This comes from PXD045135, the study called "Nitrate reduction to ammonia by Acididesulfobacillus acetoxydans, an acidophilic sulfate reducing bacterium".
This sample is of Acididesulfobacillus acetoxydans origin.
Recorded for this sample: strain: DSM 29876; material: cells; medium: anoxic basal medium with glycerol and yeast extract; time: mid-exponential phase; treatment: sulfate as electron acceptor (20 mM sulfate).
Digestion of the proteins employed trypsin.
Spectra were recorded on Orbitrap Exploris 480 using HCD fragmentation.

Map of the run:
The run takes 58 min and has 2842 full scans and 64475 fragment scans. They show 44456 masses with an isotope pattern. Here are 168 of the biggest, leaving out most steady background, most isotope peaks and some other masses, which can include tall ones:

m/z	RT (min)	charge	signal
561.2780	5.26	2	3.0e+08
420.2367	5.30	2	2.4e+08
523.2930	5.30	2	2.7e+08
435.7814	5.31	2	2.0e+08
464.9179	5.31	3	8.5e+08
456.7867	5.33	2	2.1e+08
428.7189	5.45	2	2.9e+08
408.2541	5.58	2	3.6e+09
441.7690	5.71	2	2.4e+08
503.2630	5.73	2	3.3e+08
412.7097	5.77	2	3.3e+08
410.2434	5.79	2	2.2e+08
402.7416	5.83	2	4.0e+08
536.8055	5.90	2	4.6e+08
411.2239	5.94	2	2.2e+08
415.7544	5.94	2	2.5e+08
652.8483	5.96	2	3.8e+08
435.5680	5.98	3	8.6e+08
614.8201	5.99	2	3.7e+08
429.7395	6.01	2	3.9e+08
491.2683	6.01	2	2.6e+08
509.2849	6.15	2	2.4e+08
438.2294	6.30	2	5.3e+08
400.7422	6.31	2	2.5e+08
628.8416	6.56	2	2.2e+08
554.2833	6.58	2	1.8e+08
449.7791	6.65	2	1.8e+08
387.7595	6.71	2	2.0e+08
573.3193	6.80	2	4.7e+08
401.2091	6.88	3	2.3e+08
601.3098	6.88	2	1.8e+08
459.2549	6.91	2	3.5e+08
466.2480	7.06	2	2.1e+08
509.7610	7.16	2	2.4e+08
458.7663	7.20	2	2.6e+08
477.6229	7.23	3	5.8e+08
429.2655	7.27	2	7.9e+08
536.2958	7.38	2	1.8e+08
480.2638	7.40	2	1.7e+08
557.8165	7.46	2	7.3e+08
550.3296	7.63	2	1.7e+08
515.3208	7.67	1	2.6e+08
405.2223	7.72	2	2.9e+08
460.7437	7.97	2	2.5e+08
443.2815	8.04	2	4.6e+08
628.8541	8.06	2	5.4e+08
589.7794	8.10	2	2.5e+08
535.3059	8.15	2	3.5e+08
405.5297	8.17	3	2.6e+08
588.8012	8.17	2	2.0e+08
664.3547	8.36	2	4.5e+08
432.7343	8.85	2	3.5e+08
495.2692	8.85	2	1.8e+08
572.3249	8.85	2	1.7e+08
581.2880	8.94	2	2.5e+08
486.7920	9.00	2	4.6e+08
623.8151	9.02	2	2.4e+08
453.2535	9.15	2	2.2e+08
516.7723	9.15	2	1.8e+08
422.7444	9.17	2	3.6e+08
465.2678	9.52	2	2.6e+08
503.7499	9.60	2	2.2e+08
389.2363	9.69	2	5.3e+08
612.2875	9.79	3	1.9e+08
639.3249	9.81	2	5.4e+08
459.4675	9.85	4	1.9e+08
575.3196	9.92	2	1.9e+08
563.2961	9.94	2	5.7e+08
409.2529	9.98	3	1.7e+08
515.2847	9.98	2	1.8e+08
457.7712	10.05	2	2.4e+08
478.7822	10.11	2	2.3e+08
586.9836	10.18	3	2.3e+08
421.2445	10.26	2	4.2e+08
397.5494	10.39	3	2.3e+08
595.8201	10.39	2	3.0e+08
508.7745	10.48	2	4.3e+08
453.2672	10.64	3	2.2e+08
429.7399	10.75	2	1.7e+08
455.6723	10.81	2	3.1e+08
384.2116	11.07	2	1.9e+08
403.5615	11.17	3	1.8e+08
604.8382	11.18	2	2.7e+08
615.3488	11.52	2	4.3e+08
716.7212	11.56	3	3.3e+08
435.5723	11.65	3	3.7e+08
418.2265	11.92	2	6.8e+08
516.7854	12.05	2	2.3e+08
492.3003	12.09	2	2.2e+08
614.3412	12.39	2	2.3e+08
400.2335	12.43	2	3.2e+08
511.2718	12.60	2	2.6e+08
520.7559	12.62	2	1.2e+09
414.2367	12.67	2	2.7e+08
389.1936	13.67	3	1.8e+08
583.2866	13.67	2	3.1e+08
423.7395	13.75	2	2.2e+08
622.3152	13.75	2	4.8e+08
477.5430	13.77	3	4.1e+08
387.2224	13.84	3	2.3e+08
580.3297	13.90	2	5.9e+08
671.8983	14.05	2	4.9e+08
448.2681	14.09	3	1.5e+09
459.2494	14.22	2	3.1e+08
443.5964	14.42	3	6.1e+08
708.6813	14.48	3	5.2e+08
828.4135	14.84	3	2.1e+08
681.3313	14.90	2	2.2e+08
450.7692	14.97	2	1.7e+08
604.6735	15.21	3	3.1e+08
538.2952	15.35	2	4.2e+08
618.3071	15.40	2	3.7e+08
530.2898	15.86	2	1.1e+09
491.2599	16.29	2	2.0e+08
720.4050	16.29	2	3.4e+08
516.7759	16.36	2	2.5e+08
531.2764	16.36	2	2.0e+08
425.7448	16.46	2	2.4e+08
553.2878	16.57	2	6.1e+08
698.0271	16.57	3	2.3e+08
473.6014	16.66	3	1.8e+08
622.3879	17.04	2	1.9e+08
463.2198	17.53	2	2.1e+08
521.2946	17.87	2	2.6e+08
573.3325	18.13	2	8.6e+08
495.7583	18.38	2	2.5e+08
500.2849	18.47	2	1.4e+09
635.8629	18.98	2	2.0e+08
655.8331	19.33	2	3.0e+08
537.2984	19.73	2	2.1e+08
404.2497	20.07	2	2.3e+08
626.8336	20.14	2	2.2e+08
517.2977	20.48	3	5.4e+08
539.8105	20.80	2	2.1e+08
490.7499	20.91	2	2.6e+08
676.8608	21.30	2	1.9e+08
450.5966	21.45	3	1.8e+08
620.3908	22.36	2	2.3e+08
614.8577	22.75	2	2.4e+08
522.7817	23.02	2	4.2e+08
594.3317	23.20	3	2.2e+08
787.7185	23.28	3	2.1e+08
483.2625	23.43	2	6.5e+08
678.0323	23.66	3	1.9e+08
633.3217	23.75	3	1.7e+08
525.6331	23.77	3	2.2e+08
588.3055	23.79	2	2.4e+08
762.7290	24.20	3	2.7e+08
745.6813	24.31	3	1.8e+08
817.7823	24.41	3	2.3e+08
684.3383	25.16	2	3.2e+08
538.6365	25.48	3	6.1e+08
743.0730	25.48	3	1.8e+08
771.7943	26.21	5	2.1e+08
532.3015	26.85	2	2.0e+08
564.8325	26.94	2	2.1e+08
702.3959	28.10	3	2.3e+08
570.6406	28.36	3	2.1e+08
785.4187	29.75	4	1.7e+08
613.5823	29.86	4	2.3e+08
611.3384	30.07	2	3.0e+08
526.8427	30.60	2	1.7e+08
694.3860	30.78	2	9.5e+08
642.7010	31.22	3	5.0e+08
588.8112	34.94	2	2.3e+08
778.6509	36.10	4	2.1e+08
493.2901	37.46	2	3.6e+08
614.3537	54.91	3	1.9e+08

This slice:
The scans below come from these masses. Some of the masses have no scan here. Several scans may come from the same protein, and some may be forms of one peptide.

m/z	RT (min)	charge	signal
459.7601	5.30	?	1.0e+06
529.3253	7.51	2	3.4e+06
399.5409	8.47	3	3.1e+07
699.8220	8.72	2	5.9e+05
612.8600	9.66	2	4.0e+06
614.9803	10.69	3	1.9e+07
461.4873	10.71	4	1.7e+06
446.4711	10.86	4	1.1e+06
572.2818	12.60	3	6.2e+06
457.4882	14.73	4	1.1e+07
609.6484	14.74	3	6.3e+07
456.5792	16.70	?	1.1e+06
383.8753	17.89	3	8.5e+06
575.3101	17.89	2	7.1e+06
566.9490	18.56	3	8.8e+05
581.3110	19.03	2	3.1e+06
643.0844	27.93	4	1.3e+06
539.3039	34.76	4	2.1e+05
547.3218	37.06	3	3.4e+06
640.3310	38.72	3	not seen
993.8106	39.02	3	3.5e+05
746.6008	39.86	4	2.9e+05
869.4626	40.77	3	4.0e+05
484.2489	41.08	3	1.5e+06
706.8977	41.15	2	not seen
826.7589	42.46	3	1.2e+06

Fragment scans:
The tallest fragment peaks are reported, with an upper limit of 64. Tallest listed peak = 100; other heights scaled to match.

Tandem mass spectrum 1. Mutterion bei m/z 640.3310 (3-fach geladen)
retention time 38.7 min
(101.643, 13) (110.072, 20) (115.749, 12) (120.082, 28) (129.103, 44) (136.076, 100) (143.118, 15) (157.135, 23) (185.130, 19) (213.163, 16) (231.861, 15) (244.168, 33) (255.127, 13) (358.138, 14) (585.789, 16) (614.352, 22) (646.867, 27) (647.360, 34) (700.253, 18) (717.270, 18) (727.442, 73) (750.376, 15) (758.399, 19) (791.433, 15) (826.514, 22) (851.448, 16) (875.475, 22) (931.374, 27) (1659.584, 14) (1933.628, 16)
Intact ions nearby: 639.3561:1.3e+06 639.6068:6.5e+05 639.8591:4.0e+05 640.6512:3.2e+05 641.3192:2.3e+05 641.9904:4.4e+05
Likeliest peptide: unknown

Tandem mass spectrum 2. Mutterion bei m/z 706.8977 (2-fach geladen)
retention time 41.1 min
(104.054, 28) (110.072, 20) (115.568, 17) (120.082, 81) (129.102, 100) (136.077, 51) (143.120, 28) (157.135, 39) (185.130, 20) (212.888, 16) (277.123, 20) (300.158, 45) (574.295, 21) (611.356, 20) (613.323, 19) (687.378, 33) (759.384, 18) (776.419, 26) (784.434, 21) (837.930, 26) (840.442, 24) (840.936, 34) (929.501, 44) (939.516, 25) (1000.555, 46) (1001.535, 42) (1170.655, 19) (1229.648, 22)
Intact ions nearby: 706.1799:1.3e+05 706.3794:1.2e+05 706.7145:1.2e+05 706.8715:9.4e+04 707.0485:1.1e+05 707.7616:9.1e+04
Likeliest peptide: ALDIAEILEQARA [confident, 99%]
Source protein: CoB--CoM heterodisulfide reductase iron-sulfur subunit D (DEACI_0461, A0A8S0WE39)
Explained peaks:
157.135	a2
185.130	b2
300.158	b3
574.295	y5
613.323	b6
687.378	y6
929.501	y8
1000.555	y9

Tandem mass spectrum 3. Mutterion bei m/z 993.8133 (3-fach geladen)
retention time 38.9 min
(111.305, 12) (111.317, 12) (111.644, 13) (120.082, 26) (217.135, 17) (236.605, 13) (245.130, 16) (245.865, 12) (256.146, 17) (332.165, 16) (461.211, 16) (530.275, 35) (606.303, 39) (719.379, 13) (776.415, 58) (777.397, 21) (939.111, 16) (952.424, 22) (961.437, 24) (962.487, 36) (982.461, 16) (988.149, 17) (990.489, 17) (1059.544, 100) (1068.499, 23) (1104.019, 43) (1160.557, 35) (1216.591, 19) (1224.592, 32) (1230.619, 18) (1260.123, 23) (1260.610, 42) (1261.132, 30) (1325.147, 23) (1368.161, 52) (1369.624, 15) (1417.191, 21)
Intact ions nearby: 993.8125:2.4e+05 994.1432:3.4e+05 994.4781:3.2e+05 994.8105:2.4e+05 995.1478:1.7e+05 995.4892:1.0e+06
Likeliest peptide: FPSEAQLAFRNMENNGNPWGIGWTSR [confident, 99%]
Source protein: CoB--CoM heterodisulfide reductase iron-sulfur subunit D (DEACI_0461, A0A8S0WE39)
Explained peaks:
120.082	imm F
217.135	a2
245.130	b2
332.165	b3
461.211	b4
530.275	y9++
606.303	y5
719.379	y6
776.415	y7
952.424	b17-NH3++
962.487	y8
988.149	p-NH3+++
1059.544	y9
1068.499	y18++
1104.019	y19++
1160.557	y20++
1224.592	y21++
1230.619	y11
1260.123	y22++
1368.161	y24++

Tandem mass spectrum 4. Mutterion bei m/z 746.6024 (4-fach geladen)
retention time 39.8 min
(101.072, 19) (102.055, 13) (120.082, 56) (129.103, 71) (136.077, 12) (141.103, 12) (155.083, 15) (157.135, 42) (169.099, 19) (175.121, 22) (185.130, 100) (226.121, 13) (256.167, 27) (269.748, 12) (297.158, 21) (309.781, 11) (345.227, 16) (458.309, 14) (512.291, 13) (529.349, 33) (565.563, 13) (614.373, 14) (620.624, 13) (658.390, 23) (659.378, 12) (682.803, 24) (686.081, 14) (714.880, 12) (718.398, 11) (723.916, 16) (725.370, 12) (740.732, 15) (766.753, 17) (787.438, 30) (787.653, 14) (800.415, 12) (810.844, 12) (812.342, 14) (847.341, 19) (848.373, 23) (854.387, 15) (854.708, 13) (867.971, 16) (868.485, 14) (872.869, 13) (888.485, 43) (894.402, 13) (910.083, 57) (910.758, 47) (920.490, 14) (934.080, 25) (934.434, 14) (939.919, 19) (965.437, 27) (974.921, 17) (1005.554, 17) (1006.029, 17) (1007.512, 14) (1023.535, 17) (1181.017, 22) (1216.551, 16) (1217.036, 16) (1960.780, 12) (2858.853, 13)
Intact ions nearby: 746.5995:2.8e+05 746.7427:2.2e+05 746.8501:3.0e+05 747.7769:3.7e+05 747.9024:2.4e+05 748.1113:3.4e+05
Likeliest peptide: LAAPAQASGESAAAAEDAAGEAFTEEALGLR, carrying a potassium ion in place of a proton (+37.956 Da) at an undetermined site [possible, 40%]; or something else [possible, 60%]
Source protein: CoB--CoM heterodisulfide reductase iron-sulfur subunit D (DEACI_0461, A0A8S0WE39), if the peptide is right
Explained peaks:
101.072	imm Q
102.055	imm E
120.082	imm F
157.135	a2
175.121	y1
185.130	b2
256.167	b3
297.158	int PAQ
345.227	y3
458.309	y4
529.349	y5
658.390	y6
787.438	y7
888.485	y8
894.402	y17++
965.437	y19++
1181.017	y24++
1216.551	y25++

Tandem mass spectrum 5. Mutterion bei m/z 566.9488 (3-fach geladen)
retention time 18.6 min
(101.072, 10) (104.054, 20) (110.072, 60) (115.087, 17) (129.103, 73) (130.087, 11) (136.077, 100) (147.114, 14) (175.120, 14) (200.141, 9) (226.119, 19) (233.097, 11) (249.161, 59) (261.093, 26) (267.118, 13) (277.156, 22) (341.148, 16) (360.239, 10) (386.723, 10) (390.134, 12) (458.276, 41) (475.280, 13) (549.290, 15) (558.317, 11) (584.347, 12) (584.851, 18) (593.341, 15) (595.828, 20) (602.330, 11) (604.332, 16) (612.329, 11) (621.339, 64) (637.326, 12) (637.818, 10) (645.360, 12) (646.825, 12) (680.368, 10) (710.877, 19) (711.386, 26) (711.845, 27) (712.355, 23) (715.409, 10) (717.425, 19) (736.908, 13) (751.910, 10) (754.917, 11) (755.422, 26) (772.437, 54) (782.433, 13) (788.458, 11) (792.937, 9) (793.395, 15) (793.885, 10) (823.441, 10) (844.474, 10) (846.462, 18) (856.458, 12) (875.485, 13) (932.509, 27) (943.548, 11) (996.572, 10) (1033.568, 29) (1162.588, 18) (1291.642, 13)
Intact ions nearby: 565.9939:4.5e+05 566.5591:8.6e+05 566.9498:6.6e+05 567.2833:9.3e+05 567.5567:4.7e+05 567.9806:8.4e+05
Likeliest peptide: IYMEETGSALEEAKK [confident, 99%]
Source protein: CoB--CoM heterodisulfide reductase iron-sulfur subunit D (DEACI_0461, A0A8S0WE39)
Explained peaks:
104.054	imm M
129.103	y1-H2O
130.087	y1-NH3
136.077	imm Y
147.114	y1
249.161	a2
277.156	b2
390.134	int MEE
475.280	y4
604.332	y5
637.326	y12-H2O++
637.818	y12-NH3++
711.845	y13++
717.425	y6
788.458	y7
875.485	y8
932.509	y9
1033.568	y10
1162.588	y11
1291.642	y12
Probable second peptide in the scan: RSTIYPQMVGHTIAVHDGRK (4+), giving y3 360.239, b4 458.276, b5 621.339, y7 782.433

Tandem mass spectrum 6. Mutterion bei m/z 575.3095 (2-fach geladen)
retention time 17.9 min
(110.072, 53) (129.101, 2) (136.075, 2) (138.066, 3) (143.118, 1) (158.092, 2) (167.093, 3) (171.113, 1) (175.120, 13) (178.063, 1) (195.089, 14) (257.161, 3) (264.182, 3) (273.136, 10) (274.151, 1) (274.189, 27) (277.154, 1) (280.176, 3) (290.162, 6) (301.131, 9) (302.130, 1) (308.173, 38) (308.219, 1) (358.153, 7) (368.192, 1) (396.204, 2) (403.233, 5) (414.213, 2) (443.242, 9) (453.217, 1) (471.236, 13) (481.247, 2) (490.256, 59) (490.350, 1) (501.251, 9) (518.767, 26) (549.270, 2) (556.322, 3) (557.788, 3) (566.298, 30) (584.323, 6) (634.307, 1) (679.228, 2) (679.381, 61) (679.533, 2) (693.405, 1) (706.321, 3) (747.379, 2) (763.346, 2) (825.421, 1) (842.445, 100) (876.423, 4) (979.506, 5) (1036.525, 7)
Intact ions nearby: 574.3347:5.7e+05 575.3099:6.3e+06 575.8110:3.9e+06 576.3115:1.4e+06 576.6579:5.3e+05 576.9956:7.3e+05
Likeliest peptide: LGHYLYEVR [confident, 99%]
Source protein: Riboflavin biosynthesis protein RibBA (ribBA, A0A8S0WGE8)
Explained peaks:
110.072	imm H
136.075	imm Y
143.118	a2
158.092	y1-NH3
167.093	int GH-CO
171.113	b2
175.120	y1
195.089	int GH
257.161	y2-NH3
273.136	int HY-CO
274.189	y2
277.154	int YL
280.176	a3
290.162	b3-H2O
301.131	int HY
308.173	b3
358.153	int GHY
403.233	y3
414.213	int HYL
443.242	a4
471.236	b4
481.247	y7-H2O++
490.256	y7++
518.767	y8++
549.270	y4-NH3
566.298	y4
584.323	b5
679.381	y5
747.379	b6
825.421	y6-NH3
842.445	y6
876.423	b7
979.506	y7
1036.525	y8

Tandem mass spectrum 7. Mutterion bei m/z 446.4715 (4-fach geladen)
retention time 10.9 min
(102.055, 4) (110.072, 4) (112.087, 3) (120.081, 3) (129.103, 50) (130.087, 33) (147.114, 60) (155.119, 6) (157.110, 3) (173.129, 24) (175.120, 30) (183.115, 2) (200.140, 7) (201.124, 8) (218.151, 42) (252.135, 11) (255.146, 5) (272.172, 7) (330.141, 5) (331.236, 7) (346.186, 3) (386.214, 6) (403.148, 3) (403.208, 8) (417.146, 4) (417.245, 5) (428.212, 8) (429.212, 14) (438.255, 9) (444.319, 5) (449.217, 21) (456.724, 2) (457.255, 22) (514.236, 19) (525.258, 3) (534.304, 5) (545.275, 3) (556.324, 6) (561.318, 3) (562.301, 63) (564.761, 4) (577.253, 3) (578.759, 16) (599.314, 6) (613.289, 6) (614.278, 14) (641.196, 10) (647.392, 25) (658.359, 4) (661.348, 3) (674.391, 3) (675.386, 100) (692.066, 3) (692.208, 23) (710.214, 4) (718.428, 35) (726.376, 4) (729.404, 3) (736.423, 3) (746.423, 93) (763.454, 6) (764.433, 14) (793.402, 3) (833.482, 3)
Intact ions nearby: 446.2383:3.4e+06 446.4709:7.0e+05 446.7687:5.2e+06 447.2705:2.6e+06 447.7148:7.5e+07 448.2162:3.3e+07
Likeliest peptide: FRDGHIEGDEAVANPR [confident, 99%]
Source protein: ABC transporter (DEACI_0135, A0A8S0W657)
Explained peaks:
102.055	imm E
110.072	imm H
112.087	imm R-NH3
120.081	imm F
157.110	y1-H2O
175.120	y1
255.146	y2-NH3
272.172	y2
386.214	y3
428.212	b7++
456.724	b8++
457.255	y4
514.236	b9++
556.324	y5
578.759	b10++
613.289	b5
614.278	b11++
726.376	b6
Probable second peptide in the scan: RYEILAK (2+), giving y1 147.114, y2 218.151, y3 331.236, y4 444.319, b3 449.217, b4 562.301, b5 675.386, b6 746.423

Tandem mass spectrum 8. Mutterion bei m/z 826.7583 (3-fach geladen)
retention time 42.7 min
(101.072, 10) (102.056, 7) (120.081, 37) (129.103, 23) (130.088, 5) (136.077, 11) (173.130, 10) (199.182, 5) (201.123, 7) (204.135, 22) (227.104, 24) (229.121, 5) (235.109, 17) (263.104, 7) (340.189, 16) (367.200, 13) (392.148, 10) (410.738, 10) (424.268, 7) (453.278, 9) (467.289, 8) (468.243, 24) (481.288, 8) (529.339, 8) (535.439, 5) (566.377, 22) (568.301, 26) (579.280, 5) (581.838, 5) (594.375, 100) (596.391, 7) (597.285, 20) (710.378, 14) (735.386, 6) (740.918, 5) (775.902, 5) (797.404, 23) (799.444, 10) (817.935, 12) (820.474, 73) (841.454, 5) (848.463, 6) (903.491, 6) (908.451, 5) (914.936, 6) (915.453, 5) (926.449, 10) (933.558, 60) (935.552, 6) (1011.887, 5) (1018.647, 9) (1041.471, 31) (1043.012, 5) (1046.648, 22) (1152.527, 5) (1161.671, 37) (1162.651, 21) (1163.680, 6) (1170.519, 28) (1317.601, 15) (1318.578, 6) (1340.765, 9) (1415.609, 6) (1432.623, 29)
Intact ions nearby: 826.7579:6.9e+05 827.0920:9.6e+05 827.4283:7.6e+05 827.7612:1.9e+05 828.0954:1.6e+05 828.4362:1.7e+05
Likeliest peptide: RGPIGIPELIDFEDESLETYGK [confident, 99%]
Source protein: CoB--CoM heterodisulfide reductase iron-sulfur subunit D (DEACI_0461, A0A8S0WE39)
Explained peaks:
102.056	imm E
120.081	imm F
129.103	y1-H2O
130.088	y1-NH3
136.077	imm Y
173.130	int SL-CO
201.123	int SL
204.135	y2
227.104	int PE
229.121	int ID
235.109	int DF-CO
263.104	int DF
340.189	int IPE
367.200	y3
392.148	int DFE
410.738	b8++
424.268	b4
467.289	b9++
468.243	y4
481.288	b5
566.377	a6
568.301	int PELID
579.280	y5-H2O
594.375	b6
597.285	y5
710.378	y6
797.404	y7
820.474	b8
908.451	y8-H2O
926.449	y8
933.558	b9
1018.647	a10
1041.471	y9
1046.648	b10
1152.527	y10-H2O
1161.671	b11
1170.519	y10
1317.601	y11
1415.609	y12-NH3
1432.623	y12

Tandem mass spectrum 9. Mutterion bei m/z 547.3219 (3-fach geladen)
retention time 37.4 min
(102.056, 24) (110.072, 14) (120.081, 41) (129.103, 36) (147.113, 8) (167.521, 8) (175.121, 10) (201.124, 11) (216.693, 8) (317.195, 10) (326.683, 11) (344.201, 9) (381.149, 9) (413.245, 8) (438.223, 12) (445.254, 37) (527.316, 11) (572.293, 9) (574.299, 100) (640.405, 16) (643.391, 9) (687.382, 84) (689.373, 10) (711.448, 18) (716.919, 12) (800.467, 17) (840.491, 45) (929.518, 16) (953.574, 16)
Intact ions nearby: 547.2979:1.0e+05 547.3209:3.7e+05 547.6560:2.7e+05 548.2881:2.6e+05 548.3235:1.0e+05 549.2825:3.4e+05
Relative to scan 2, the neutral mass is about 227.16 Da heavier. Recurring here: that scan's y5, y6 and y8. Shifted by that mass: scan 2's b3 to 527.316 (b5 here), b6 to 840.491 (b8 here).
Likeliest peptide: VKALDIAEILEQARA [confident, 98%]
Source protein: CoB--CoM heterodisulfide reductase iron-sulfur subunit D (DEACI_0461, A0A8S0WE39)
Explained peaks:
102.056	imm E
317.195	y3
413.245	int ALDI
445.254	y4
527.316	b5
574.299	y5
640.405	b6
687.382	y6
711.448	b7
800.467	y7
840.491	b8
929.518	y8
953.574	b9

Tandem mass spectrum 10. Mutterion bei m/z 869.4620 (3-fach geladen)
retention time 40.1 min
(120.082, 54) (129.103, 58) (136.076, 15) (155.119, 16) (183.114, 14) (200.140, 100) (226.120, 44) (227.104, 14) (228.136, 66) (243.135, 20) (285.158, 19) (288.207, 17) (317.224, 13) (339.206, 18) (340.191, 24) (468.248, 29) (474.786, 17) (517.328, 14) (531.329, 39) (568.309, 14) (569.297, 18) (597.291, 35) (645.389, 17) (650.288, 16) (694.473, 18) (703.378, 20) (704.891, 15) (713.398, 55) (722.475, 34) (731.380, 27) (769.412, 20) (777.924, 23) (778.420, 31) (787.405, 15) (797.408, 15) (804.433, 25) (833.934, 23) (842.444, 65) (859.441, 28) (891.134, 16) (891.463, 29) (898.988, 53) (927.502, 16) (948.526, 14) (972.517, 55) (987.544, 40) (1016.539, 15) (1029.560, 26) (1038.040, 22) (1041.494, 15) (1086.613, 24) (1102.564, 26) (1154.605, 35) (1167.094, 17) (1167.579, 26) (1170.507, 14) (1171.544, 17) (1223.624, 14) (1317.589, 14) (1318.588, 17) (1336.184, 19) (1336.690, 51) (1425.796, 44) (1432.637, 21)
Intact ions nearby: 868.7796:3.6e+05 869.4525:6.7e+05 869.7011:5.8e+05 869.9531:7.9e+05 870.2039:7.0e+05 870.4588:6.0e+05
Against scan 8, this peptide measures about 128.11 Da heavier. Shared peaks include that scan's y4, y5, y7, y9, y10, y11 and y12. Shifted by that mass, divided by the ion's charge: that scan's b6 to 722.475 (b7 here), b8++ to 474.786 (b9++ here).
Likeliest peptide: KRGPIGIPELIDFEDESLETYGK [probable, 90%]
Source protein: CoB--CoM heterodisulfide reductase iron-sulfur subunit D (DEACI_0461, A0A8S0WE39)
Explained peaks:
120.082	imm F
129.103	y1-H2O
136.076	imm Y
468.248	y4
474.786	b9++
531.329	b10++
597.291	y5
645.389	b12++
650.288	y11-H2O++
694.473	a7
722.475	b7
797.408	y7
1041.494	y9
1170.507	y10
1317.589	y11
1318.588	y11 M+1
1432.637	y12
Probable second peptide in the scan: NIGYGVVTPQLEEMFLEEPELVKQGGHYGIK (4+), giving b2 228.136, b3 285.158, b7 703.378, b8 804.433, y8 859.441, y9 987.544, y10 1086.613, y13 1425.796

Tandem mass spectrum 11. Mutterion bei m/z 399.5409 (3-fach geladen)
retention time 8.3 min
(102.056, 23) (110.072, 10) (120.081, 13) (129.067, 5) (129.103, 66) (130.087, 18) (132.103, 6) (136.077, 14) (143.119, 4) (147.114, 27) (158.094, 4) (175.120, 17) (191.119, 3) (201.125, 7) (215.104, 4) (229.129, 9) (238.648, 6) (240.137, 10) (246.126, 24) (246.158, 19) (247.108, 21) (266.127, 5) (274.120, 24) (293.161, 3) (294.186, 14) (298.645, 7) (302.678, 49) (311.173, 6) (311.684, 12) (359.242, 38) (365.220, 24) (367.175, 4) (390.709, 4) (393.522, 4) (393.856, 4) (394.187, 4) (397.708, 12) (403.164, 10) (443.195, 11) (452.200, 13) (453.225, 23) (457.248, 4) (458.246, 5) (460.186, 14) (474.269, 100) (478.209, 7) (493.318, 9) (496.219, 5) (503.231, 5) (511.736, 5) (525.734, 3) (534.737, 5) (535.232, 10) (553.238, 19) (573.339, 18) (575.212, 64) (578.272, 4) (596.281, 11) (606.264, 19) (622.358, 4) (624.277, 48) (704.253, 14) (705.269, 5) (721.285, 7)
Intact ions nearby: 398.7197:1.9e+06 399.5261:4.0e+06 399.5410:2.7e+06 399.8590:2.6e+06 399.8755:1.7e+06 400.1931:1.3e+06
Likeliest peptide: AGHTEGAVDLAR [confident, 99%]
Source protein: Riboflavin biosynthesis protein RibBA (ribBA, A0A8S0WGE8)
Explained peaks:
102.056	imm E
110.072	imm H
129.067	b2
158.094	y1-NH3
175.120	y1
229.129	y2-NH3
246.158	y2
266.127	b3
359.242	y3
367.175	b4
457.248	y4-NH3
474.269	y4
478.209	b5-H2O
496.219	b5
535.232	b6-H2O
553.238	b6
573.339	y5
596.281	a7
606.264	b7-H2O
624.277	b7

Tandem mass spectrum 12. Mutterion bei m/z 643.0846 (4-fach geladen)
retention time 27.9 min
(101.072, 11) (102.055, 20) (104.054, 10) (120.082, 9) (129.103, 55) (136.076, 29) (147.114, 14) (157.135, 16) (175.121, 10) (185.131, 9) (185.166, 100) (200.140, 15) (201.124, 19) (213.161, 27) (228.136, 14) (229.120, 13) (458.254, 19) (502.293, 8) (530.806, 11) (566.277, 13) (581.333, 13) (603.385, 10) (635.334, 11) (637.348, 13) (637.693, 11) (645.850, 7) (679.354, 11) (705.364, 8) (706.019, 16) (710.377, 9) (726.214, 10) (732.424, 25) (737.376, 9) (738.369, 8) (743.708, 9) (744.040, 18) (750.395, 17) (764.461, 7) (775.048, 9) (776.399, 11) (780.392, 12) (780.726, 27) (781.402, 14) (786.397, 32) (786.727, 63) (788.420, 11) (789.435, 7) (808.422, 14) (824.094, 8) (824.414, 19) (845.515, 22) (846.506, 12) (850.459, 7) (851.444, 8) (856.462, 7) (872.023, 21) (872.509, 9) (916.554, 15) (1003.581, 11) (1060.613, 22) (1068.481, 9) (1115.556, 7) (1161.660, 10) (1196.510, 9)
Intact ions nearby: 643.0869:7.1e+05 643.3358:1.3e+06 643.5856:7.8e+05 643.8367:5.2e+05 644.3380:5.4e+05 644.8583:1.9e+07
Likeliest peptide: VIQDMRIYMEETGSALEEAKKK [confident, 99%]
Source protein: CoB--CoM heterodisulfide reductase iron-sulfur subunit D (DEACI_0461, A0A8S0WE39)
Explained peaks:
101.072	imm Q
102.055	imm E
104.054	imm M
129.103	y1-H2O
136.076	imm Y
147.114	y1
157.135	int AL-CO
185.131	int AL
185.166	a2
200.140	int AK
213.161	b2
502.293	y9++
530.806	y10++
581.333	y11++
603.385	y5
637.348	y12-NH3++
645.850	y12++
705.364	y18+++
710.377	y13++
732.424	y6
743.708	y19+++
744.040	y19+++ M+1
786.397	y20+++
786.727	y20+++ M+1
808.422	b21+++
824.094	y21+++
845.515	y7
856.462	b7
916.554	y8
1003.581	y9
1060.613	y10
1161.660	y11

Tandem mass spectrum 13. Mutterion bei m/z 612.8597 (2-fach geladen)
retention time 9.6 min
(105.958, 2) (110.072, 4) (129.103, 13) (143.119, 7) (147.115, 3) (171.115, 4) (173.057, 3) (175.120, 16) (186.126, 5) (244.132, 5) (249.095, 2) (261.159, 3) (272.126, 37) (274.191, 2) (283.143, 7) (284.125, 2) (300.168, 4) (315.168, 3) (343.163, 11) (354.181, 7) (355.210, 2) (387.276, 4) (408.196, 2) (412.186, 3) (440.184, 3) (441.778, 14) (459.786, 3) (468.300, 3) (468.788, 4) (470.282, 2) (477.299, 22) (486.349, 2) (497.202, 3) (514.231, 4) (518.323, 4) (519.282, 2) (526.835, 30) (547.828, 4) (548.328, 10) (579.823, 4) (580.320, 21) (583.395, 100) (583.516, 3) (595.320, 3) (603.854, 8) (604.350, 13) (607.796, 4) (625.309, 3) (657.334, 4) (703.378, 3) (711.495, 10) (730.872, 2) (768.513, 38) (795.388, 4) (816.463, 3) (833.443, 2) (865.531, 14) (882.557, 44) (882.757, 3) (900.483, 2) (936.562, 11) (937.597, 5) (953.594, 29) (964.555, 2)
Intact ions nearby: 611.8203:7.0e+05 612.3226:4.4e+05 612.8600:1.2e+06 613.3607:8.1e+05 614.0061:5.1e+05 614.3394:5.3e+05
Likeliest peptide: GDVANGKPVLVR [confident, 99%]
Source protein: Riboflavin biosynthesis protein RibBA (ribBA, A0A8S0WGE8)
Explained peaks:
143.119	int VA-CO
171.115	int VA
173.057	b2
175.120	y1
186.126	int GK
244.132	a3
272.126	b3
274.191	y2
300.168	int NGK
315.168	a4
343.163	b4
387.276	y3
440.184	b5-NH3
441.778	y8++
468.788	y9-NH3++
477.299	y9++
486.349	y4
497.202	b6-NH3
514.231	b6
518.323	y10-NH3++
526.835	y10++
583.395	y5
603.854	p-H2O++
604.350	p-NH3++
625.309	b7-NH3
711.495	y6
768.513	y7
865.531	y8-NH3
882.557	y8
936.562	y9-NH3
953.594	y9

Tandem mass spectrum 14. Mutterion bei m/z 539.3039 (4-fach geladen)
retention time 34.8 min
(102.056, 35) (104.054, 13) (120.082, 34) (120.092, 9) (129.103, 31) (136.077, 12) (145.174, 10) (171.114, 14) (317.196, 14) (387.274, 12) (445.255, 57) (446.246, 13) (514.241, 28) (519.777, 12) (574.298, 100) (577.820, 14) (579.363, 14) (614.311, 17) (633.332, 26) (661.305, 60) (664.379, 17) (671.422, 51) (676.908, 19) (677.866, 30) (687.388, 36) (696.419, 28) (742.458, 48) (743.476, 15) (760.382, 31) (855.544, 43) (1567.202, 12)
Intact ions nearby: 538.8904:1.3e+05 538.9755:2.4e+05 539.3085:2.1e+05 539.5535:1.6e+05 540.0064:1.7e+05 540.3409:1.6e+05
Compared with scan 9, this peptide measures about 514.24 Da heavier. Shared peaks include scan 9's y3, y4, y5 and y6.
Likeliest peptide: GAEEKVKALDIAEILEQARA [probable, 90%]
Source protein: CoB--CoM heterodisulfide reductase iron-sulfur subunit D (DEACI_0461, A0A8S0WE39)
Explained peaks:
102.056	imm E
317.196	y3
445.255	y4
574.298	y5
577.820	b11++
614.311	b6
677.866	b13++
687.388	y6

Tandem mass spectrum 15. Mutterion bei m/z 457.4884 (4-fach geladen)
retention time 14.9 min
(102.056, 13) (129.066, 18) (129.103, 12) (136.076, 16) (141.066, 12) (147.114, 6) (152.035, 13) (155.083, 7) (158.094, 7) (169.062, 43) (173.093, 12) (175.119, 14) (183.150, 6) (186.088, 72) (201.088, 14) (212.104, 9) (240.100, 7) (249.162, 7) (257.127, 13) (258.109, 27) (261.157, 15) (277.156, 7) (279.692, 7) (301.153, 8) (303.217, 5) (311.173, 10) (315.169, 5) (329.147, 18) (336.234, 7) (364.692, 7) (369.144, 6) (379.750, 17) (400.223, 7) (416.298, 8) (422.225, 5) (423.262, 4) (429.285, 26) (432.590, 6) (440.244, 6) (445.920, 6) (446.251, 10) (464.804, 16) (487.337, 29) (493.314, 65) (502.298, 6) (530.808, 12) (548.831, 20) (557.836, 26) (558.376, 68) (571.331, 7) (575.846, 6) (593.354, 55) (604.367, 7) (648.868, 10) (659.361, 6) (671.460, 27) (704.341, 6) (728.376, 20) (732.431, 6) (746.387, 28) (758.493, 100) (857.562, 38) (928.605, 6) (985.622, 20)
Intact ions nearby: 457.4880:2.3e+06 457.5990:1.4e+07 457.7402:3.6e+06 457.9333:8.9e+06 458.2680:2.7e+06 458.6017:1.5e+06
Relative to scan 5, the neutral mass is about 128.10 Da heavier. Shared peaks include scan 5's b2 and y1. Moved by the same mass: that scan's y5 to 732.431 (y6 here).
Likeliest peptide: IYMEETGSALEEAKKK [probable, 90%]
Source protein: CoB--CoM heterodisulfide reductase iron-sulfur subunit D (DEACI_0461, A0A8S0WE39)
Explained peaks:
102.056	imm E
129.103	y1-H2O
136.076	imm Y
147.114	y1
249.162	a2
277.156	b2
423.262	y7++
502.298	y9++
530.808	y10++
732.431	y6
Probable second peptide in the scan: GQAEGAVSIAAIKR (3+), giving y1 175.119, b2 186.088, b3 257.127, y2 303.217, y3 416.298, y4 487.337, y5 558.376, y6 671.460, y7 758.493, y8 857.562, y9 928.605, y10 985.622

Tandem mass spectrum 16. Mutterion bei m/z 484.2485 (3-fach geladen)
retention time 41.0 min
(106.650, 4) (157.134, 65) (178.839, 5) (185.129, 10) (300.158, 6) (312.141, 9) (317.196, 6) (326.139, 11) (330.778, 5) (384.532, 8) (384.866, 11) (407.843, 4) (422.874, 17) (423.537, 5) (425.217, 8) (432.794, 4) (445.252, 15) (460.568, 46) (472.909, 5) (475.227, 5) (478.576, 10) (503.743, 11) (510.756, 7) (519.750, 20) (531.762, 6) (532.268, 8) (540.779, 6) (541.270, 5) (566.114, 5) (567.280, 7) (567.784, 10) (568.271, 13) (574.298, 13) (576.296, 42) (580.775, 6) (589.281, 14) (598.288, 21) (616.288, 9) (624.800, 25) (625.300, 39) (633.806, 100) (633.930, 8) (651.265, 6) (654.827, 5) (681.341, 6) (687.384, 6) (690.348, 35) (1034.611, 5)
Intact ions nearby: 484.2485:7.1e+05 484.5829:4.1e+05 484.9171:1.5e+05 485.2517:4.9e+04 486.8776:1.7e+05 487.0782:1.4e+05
Against scan 2, the neutral mass is about 37.94 Da heavier. The peaks in common include that scan's b2, b3, y5 and y6. Shifted by that mass: scan 2's b6 to 651.265.
Likeliest peptide: ALDIAEILEQARA and a calcium ion in place of two protons (+37.947 Da), position not fixed by the fragments [probable, 90%]
Source protein: CoB--CoM heterodisulfide reductase iron-sulfur subunit D (DEACI_0461, A0A8S0WE39)
Explained peaks:
157.134	a2
185.129	b2
300.158	b3
317.196	y3
384.532	y10+++
384.866	y10+++ M+1
422.874	y11+++
445.252	y4
460.568	y12+++
475.227	y8-H2O++
478.576	p-NH3+++
519.750	y9++
567.280	y10-H2O++
567.784	y10-NH3++
574.298	y5
576.296	y10++
624.800	y11-H2O++
625.300	y11-NH3++
633.806	y11++
651.265	b6
681.341	b12++
687.384	y6
690.348	y12++

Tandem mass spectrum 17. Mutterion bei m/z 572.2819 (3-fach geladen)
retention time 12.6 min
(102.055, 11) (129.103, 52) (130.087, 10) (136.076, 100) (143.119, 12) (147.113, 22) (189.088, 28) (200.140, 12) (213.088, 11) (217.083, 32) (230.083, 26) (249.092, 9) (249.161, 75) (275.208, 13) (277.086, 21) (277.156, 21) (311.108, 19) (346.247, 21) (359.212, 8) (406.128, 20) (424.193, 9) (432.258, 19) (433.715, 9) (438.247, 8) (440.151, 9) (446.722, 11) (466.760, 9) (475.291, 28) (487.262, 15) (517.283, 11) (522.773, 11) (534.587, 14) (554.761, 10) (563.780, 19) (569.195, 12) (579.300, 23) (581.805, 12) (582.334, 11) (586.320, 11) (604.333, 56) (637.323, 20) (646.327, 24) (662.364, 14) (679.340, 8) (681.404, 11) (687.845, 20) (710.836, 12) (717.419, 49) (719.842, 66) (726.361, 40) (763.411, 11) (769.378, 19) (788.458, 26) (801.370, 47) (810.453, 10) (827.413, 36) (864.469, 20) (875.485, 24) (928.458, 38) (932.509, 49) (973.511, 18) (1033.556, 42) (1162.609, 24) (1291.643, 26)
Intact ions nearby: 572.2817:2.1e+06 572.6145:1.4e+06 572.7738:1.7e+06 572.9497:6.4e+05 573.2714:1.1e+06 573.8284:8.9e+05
Relative to scan 5, the neutral mass is about 16.00 Da heavier. Shared peaks include that scan's y5, y6, y7, y8, y9, y10, y11 and y12. Moved by the same mass, divided by the ion's charge: scan 5's y13++ to 719.842.
Likeliest peptide: IYM[+15.9949]EETGSALEEAKK [confident, 99%]
Source protein: CoB--CoM heterodisulfide reductase iron-sulfur subunit D (DEACI_0461, A0A8S0WE39)
Explained peaks:
102.055	imm E
129.103	y1-H2O
130.087	y1-NH3
136.076	imm Y
147.113	y1
200.140	int AK
249.092	int M[+15.9949]E-CO
249.161	a2
275.208	y2
277.086	int M[+15.9949]E
277.156	b2
311.108	int YM[+15.9949]
346.247	y3
359.212	y6++
406.128	int M[+15.9949]EE
424.193	b3
438.247	y8++
440.151	int YM[+15.9949]E
466.760	y9++
475.291	y4
517.283	y10++
534.587	y14+++
569.195	int YM[+15.9949]EE
581.805	y11++
586.320	y5-H2O
604.333	y5
637.323	y12-H2O++
646.327	y12++
687.845	y13-CH4SO++
710.836	y13-H2O++
717.419	y6
719.842	y13++
769.378	y14-CH4SO++
788.458	y7
801.370	y14++
875.485	y8
932.509	y9
1033.556	y10
1162.609	y11
1291.643	y12
Probable second peptide in the scan: SETTFM[+15.9949]GVTR (2+), giving b2 217.083, y4 432.258, y6 726.361, y7 827.413, y8 928.458

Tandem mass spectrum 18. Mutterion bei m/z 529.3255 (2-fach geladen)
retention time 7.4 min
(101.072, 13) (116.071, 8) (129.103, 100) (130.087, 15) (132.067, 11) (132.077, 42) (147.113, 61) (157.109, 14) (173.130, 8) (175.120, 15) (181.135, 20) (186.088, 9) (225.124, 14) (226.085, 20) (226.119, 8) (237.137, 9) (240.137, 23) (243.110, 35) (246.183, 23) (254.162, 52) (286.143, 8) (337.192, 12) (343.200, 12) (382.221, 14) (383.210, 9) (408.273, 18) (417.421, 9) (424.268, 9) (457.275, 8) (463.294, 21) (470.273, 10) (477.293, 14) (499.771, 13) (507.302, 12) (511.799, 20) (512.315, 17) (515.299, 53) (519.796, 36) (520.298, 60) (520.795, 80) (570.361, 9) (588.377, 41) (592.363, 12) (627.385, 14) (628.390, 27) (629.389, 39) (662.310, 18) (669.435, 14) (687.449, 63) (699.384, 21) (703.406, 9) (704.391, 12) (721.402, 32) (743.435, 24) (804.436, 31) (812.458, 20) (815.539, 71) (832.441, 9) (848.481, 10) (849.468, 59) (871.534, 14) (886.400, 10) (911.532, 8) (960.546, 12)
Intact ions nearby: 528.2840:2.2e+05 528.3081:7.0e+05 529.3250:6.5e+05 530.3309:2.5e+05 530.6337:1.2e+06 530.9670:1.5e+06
Likeliest peptide: NQKVSAALVK [confident, 99%]
Source protein: CoB--CoM heterodisulfide reductase iron-sulfur subunit D (DEACI_0461, A0A8S0WE39)
Explained peaks:
101.072	imm Q
129.103	y1-H2O
130.087	y1-NH3
147.113	y1
226.085	b2-NH3
243.110	b2
246.183	y2
343.200	int SAAL
408.273	y8++
463.294	y9-H2O++
470.273	b4
570.361	y6-H2O
588.377	y6
669.435	y7-H2O
687.449	y7
699.384	b7
812.458	b8
815.539	y8
911.532	b9

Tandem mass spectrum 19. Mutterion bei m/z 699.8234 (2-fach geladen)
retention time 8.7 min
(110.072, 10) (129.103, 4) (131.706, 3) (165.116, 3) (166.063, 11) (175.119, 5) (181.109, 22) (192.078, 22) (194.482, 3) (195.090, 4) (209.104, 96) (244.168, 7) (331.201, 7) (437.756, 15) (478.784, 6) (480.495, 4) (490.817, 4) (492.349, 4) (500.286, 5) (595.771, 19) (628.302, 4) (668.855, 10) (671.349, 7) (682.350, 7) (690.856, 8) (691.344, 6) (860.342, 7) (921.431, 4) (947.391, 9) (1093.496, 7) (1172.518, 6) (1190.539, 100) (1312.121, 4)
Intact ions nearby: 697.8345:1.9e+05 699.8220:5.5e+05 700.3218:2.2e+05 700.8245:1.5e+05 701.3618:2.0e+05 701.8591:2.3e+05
Likeliest peptide: AHPGDFDQAESPK [probable, 90%]
Source protein: CoB--CoM heterodisulfide reductase subunit B 1 (DEACI_0471, A0A8S0WE42)
Explained peaks:
110.072	imm H
129.103	y1-H2O
181.109	a2
209.104	b2
244.168	y2
331.201	y3
595.771	y11++
921.431	y8
1093.496	y10
1172.518	y11-H2O
1190.539	y11

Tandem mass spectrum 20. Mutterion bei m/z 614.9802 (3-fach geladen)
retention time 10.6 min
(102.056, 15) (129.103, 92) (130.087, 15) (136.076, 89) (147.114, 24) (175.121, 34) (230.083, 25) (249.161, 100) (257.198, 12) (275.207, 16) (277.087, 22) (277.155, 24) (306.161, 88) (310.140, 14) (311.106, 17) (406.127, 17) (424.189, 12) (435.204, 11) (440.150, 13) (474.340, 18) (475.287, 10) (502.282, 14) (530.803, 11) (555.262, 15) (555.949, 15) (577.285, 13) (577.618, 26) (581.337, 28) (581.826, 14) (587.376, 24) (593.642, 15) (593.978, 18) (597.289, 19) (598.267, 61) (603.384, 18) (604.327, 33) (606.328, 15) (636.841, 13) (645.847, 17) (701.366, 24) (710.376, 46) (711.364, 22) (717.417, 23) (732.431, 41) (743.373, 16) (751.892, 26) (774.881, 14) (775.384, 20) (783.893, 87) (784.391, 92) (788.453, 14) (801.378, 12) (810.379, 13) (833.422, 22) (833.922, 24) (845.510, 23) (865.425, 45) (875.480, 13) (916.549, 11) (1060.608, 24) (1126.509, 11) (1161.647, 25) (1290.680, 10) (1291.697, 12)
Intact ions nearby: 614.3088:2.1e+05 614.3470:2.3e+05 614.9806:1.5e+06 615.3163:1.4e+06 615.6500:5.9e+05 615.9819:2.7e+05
Relative to scan 15, the neutral mass is about 15.99 Da heavier. The peaks in common include that scan's b2, y1, y6 and y10++.
Likeliest peptide: IYM[+15.9949]EETGSALEEAKKK [confident, 99%]
Source protein: CoB--CoM heterodisulfide reductase iron-sulfur subunit D (DEACI_0461, A0A8S0WE39)
Explained peaks:
102.056	imm E
129.103	y1-H2O
130.087	y1-NH3
136.076	imm Y
147.114	y1
249.161	a2
257.198	y2-H2O
275.207	y2
277.087	int M[+15.9949]E
277.155	b2
311.106	int YM[+15.9949]
406.127	int M[+15.9949]EE
424.189	b3
440.150	int YM[+15.9949]E
474.340	y4
530.803	y10++
577.285	y15+++
577.618	y15+++ M+1
581.337	y11++
593.642	p-CH4SO+++
593.978	p-CH4SO+++ M+1
603.384	y5
636.841	y12-H2O++
645.847	y12++
701.366	y13-H2O++
710.376	y13++
732.431	y6
751.892	y14-CH4SO++
774.881	y14-H2O++
775.384	y14-NH3++
783.893	y14++
784.391	y14++ M+1
833.422	y15-CH4SO++
833.922	y15-CH4SO++ M+1
845.510	y7
865.425	y15++
916.549	y8
1060.608	y10
1161.647	y11
1290.680	y12

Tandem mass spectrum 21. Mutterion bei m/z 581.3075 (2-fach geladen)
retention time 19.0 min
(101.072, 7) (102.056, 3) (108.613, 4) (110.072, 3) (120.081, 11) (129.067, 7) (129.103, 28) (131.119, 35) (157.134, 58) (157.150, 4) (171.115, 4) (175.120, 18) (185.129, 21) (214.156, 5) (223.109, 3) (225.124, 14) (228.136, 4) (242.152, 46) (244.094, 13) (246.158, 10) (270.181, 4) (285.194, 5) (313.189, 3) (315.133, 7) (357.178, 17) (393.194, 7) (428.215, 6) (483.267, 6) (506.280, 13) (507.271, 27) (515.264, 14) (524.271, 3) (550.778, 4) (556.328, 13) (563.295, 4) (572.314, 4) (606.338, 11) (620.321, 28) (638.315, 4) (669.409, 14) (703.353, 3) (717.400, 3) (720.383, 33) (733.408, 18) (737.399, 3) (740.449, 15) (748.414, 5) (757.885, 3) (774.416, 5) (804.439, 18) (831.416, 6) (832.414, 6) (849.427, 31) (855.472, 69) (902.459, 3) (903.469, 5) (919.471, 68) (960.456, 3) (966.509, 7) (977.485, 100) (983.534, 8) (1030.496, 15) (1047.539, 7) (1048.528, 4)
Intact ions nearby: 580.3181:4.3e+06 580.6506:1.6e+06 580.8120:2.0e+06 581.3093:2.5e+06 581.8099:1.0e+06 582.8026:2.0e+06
Likeliest peptide: ALGAENVNFAR [confident, 99%]
Source protein: CoB--CoM heterodisulfide reductase subunit B 1 (DEACI_0471, A0A8S0WE42)
Explained peaks:
101.072	int GA-CO
102.056	imm E
120.081	imm F
129.067	int GA
157.134	a2
171.115	int LG
175.120	y1
185.129	b2
214.156	a3
242.152	b3
244.094	int EN
246.158	y2
285.194	a4
313.189	b4
315.133	int AEN
507.271	y4
606.338	y5
638.315	b7-NH3
703.353	y6-NH3
720.383	y6
831.416	y7-H2O
832.414	y7-H2O M+1
849.427	y7
902.459	y8-H2O
960.456	y9-NH3
977.485	y9

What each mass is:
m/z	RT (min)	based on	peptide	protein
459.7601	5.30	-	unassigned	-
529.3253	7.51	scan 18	NQKVSAALVK	CoB--CoM heterodisulfide reductase iron-sulfur subunit D (A0A8S0WE39)
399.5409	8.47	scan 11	AGHTEGAVDLAR	ribBA
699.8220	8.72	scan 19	AHPGDFDQAESPK	CoB--CoM heterodisulfide reductase subunit B 1 (A0A8S0WE42)
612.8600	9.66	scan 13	GDVANGKPVLVR	ribBA
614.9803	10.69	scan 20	IYM[+15.9949]EETGSALEEAKKK	CoB--CoM heterodisulfide reductase iron-sulfur subunit D (A0A8S0WE39)
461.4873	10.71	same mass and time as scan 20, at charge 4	IYM[+15.9949]EETGSALEEAKKK	CoB--CoM heterodisulfide reductase iron-sulfur subunit D (A0A8S0WE39)
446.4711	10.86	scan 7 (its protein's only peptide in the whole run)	FRDGHIEGDEAVANPR	ABC transporter (A0A8S0W657) (rests on one peptide)
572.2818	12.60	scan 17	IYM[+15.9949]EETGSALEEAKK	CoB--CoM heterodisulfide reductase iron-sulfur subunit D (A0A8S0WE39)
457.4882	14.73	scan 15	IYMEETGSALEEAKKK	CoB--CoM heterodisulfide reductase iron-sulfur subunit D (A0A8S0WE39)
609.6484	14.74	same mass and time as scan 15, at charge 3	IYMEETGSALEEAKKK	CoB--CoM heterodisulfide reductase iron-sulfur subunit D (A0A8S0WE39)
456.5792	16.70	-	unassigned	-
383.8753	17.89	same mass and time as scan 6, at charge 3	LGHYLYEVR	ribBA
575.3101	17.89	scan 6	LGHYLYEVR	ribBA
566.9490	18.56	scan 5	IYMEETGSALEEAKK	CoB--CoM heterodisulfide reductase iron-sulfur subunit D (A0A8S0WE39)
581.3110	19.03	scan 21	ALGAENVNFAR	CoB--CoM heterodisulfide reductase subunit B 1 (A0A8S0WE42)
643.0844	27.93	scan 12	VIQDMRIYMEETGSALEEAKKK	CoB--CoM heterodisulfide reductase iron-sulfur subunit D (A0A8S0WE39)
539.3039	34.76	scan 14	GAEEKVKALDIAEILEQARA	CoB--CoM heterodisulfide reductase iron-sulfur subunit D (A0A8S0WE39)
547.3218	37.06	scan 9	VKALDIAEILEQARA	CoB--CoM heterodisulfide reductase iron-sulfur subunit D (A0A8S0WE39)
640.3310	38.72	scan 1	unassigned	-
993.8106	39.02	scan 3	FPSEAQLAFRNMENNGNPWGIGWTSR	CoB--CoM heterodisulfide reductase iron-sulfur subunit D (A0A8S0WE39)
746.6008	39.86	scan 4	LAAPAQASGESAAAAEDAAGEAFTEEALGLR, carrying a potassium ion in place of a proton (+37.956 Da) at an undetermined site (only a guess)	CoB--CoM heterodisulfide reductase iron-sulfur subunit D (A0A8S0WE39), if the peptide is right
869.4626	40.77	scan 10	KRGPIGIPELIDFEDESLETYGK	CoB--CoM heterodisulfide reductase iron-sulfur subunit D (A0A8S0WE39)
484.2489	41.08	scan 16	ALDIAEILEQARA, carrying a calcium ion in place of two protons (+37.947 Da) at an undetermined site	CoB--CoM heterodisulfide reductase iron-sulfur subunit D (A0A8S0WE39)
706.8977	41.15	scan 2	ALDIAEILEQARA	CoB--CoM heterodisulfide reductase iron-sulfur subunit D (A0A8S0WE39)
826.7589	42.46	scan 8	RGPIGIPELIDFEDESLETYGK	CoB--CoM heterodisulfide reductase iron-sulfur subunit D (A0A8S0WE39)

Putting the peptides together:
- Scans 2, 3, 5, 8, 9, 10, 12, 14, 15, 16, 17, 18 and 20: 10 peptides of CoB--CoM heterodisulfide reductase iron-sulfur subunit D (DEACI_0461, A0A8S0WE39). These scans cover residues 242-264, 305-326, 406-431, 465-474 and 669-688 of its 688 residues. Scan 4 may belong here too.
- Scans 6, 11 and 13: 3 peptides of Riboflavin biosynthesis protein RibBA (ribBA, A0A8S0WGE8). These scans cover residues 140-151, 240-251 and 392-400 of its 400 residues.
- Scans 19 and 21: 2 peptides of CoB--CoM heterodisulfide reductase subunit B 1 (DEACI_0471, A0A8S0WE42). These scans cover residues 159-171 and 179-189 of its 290 residues.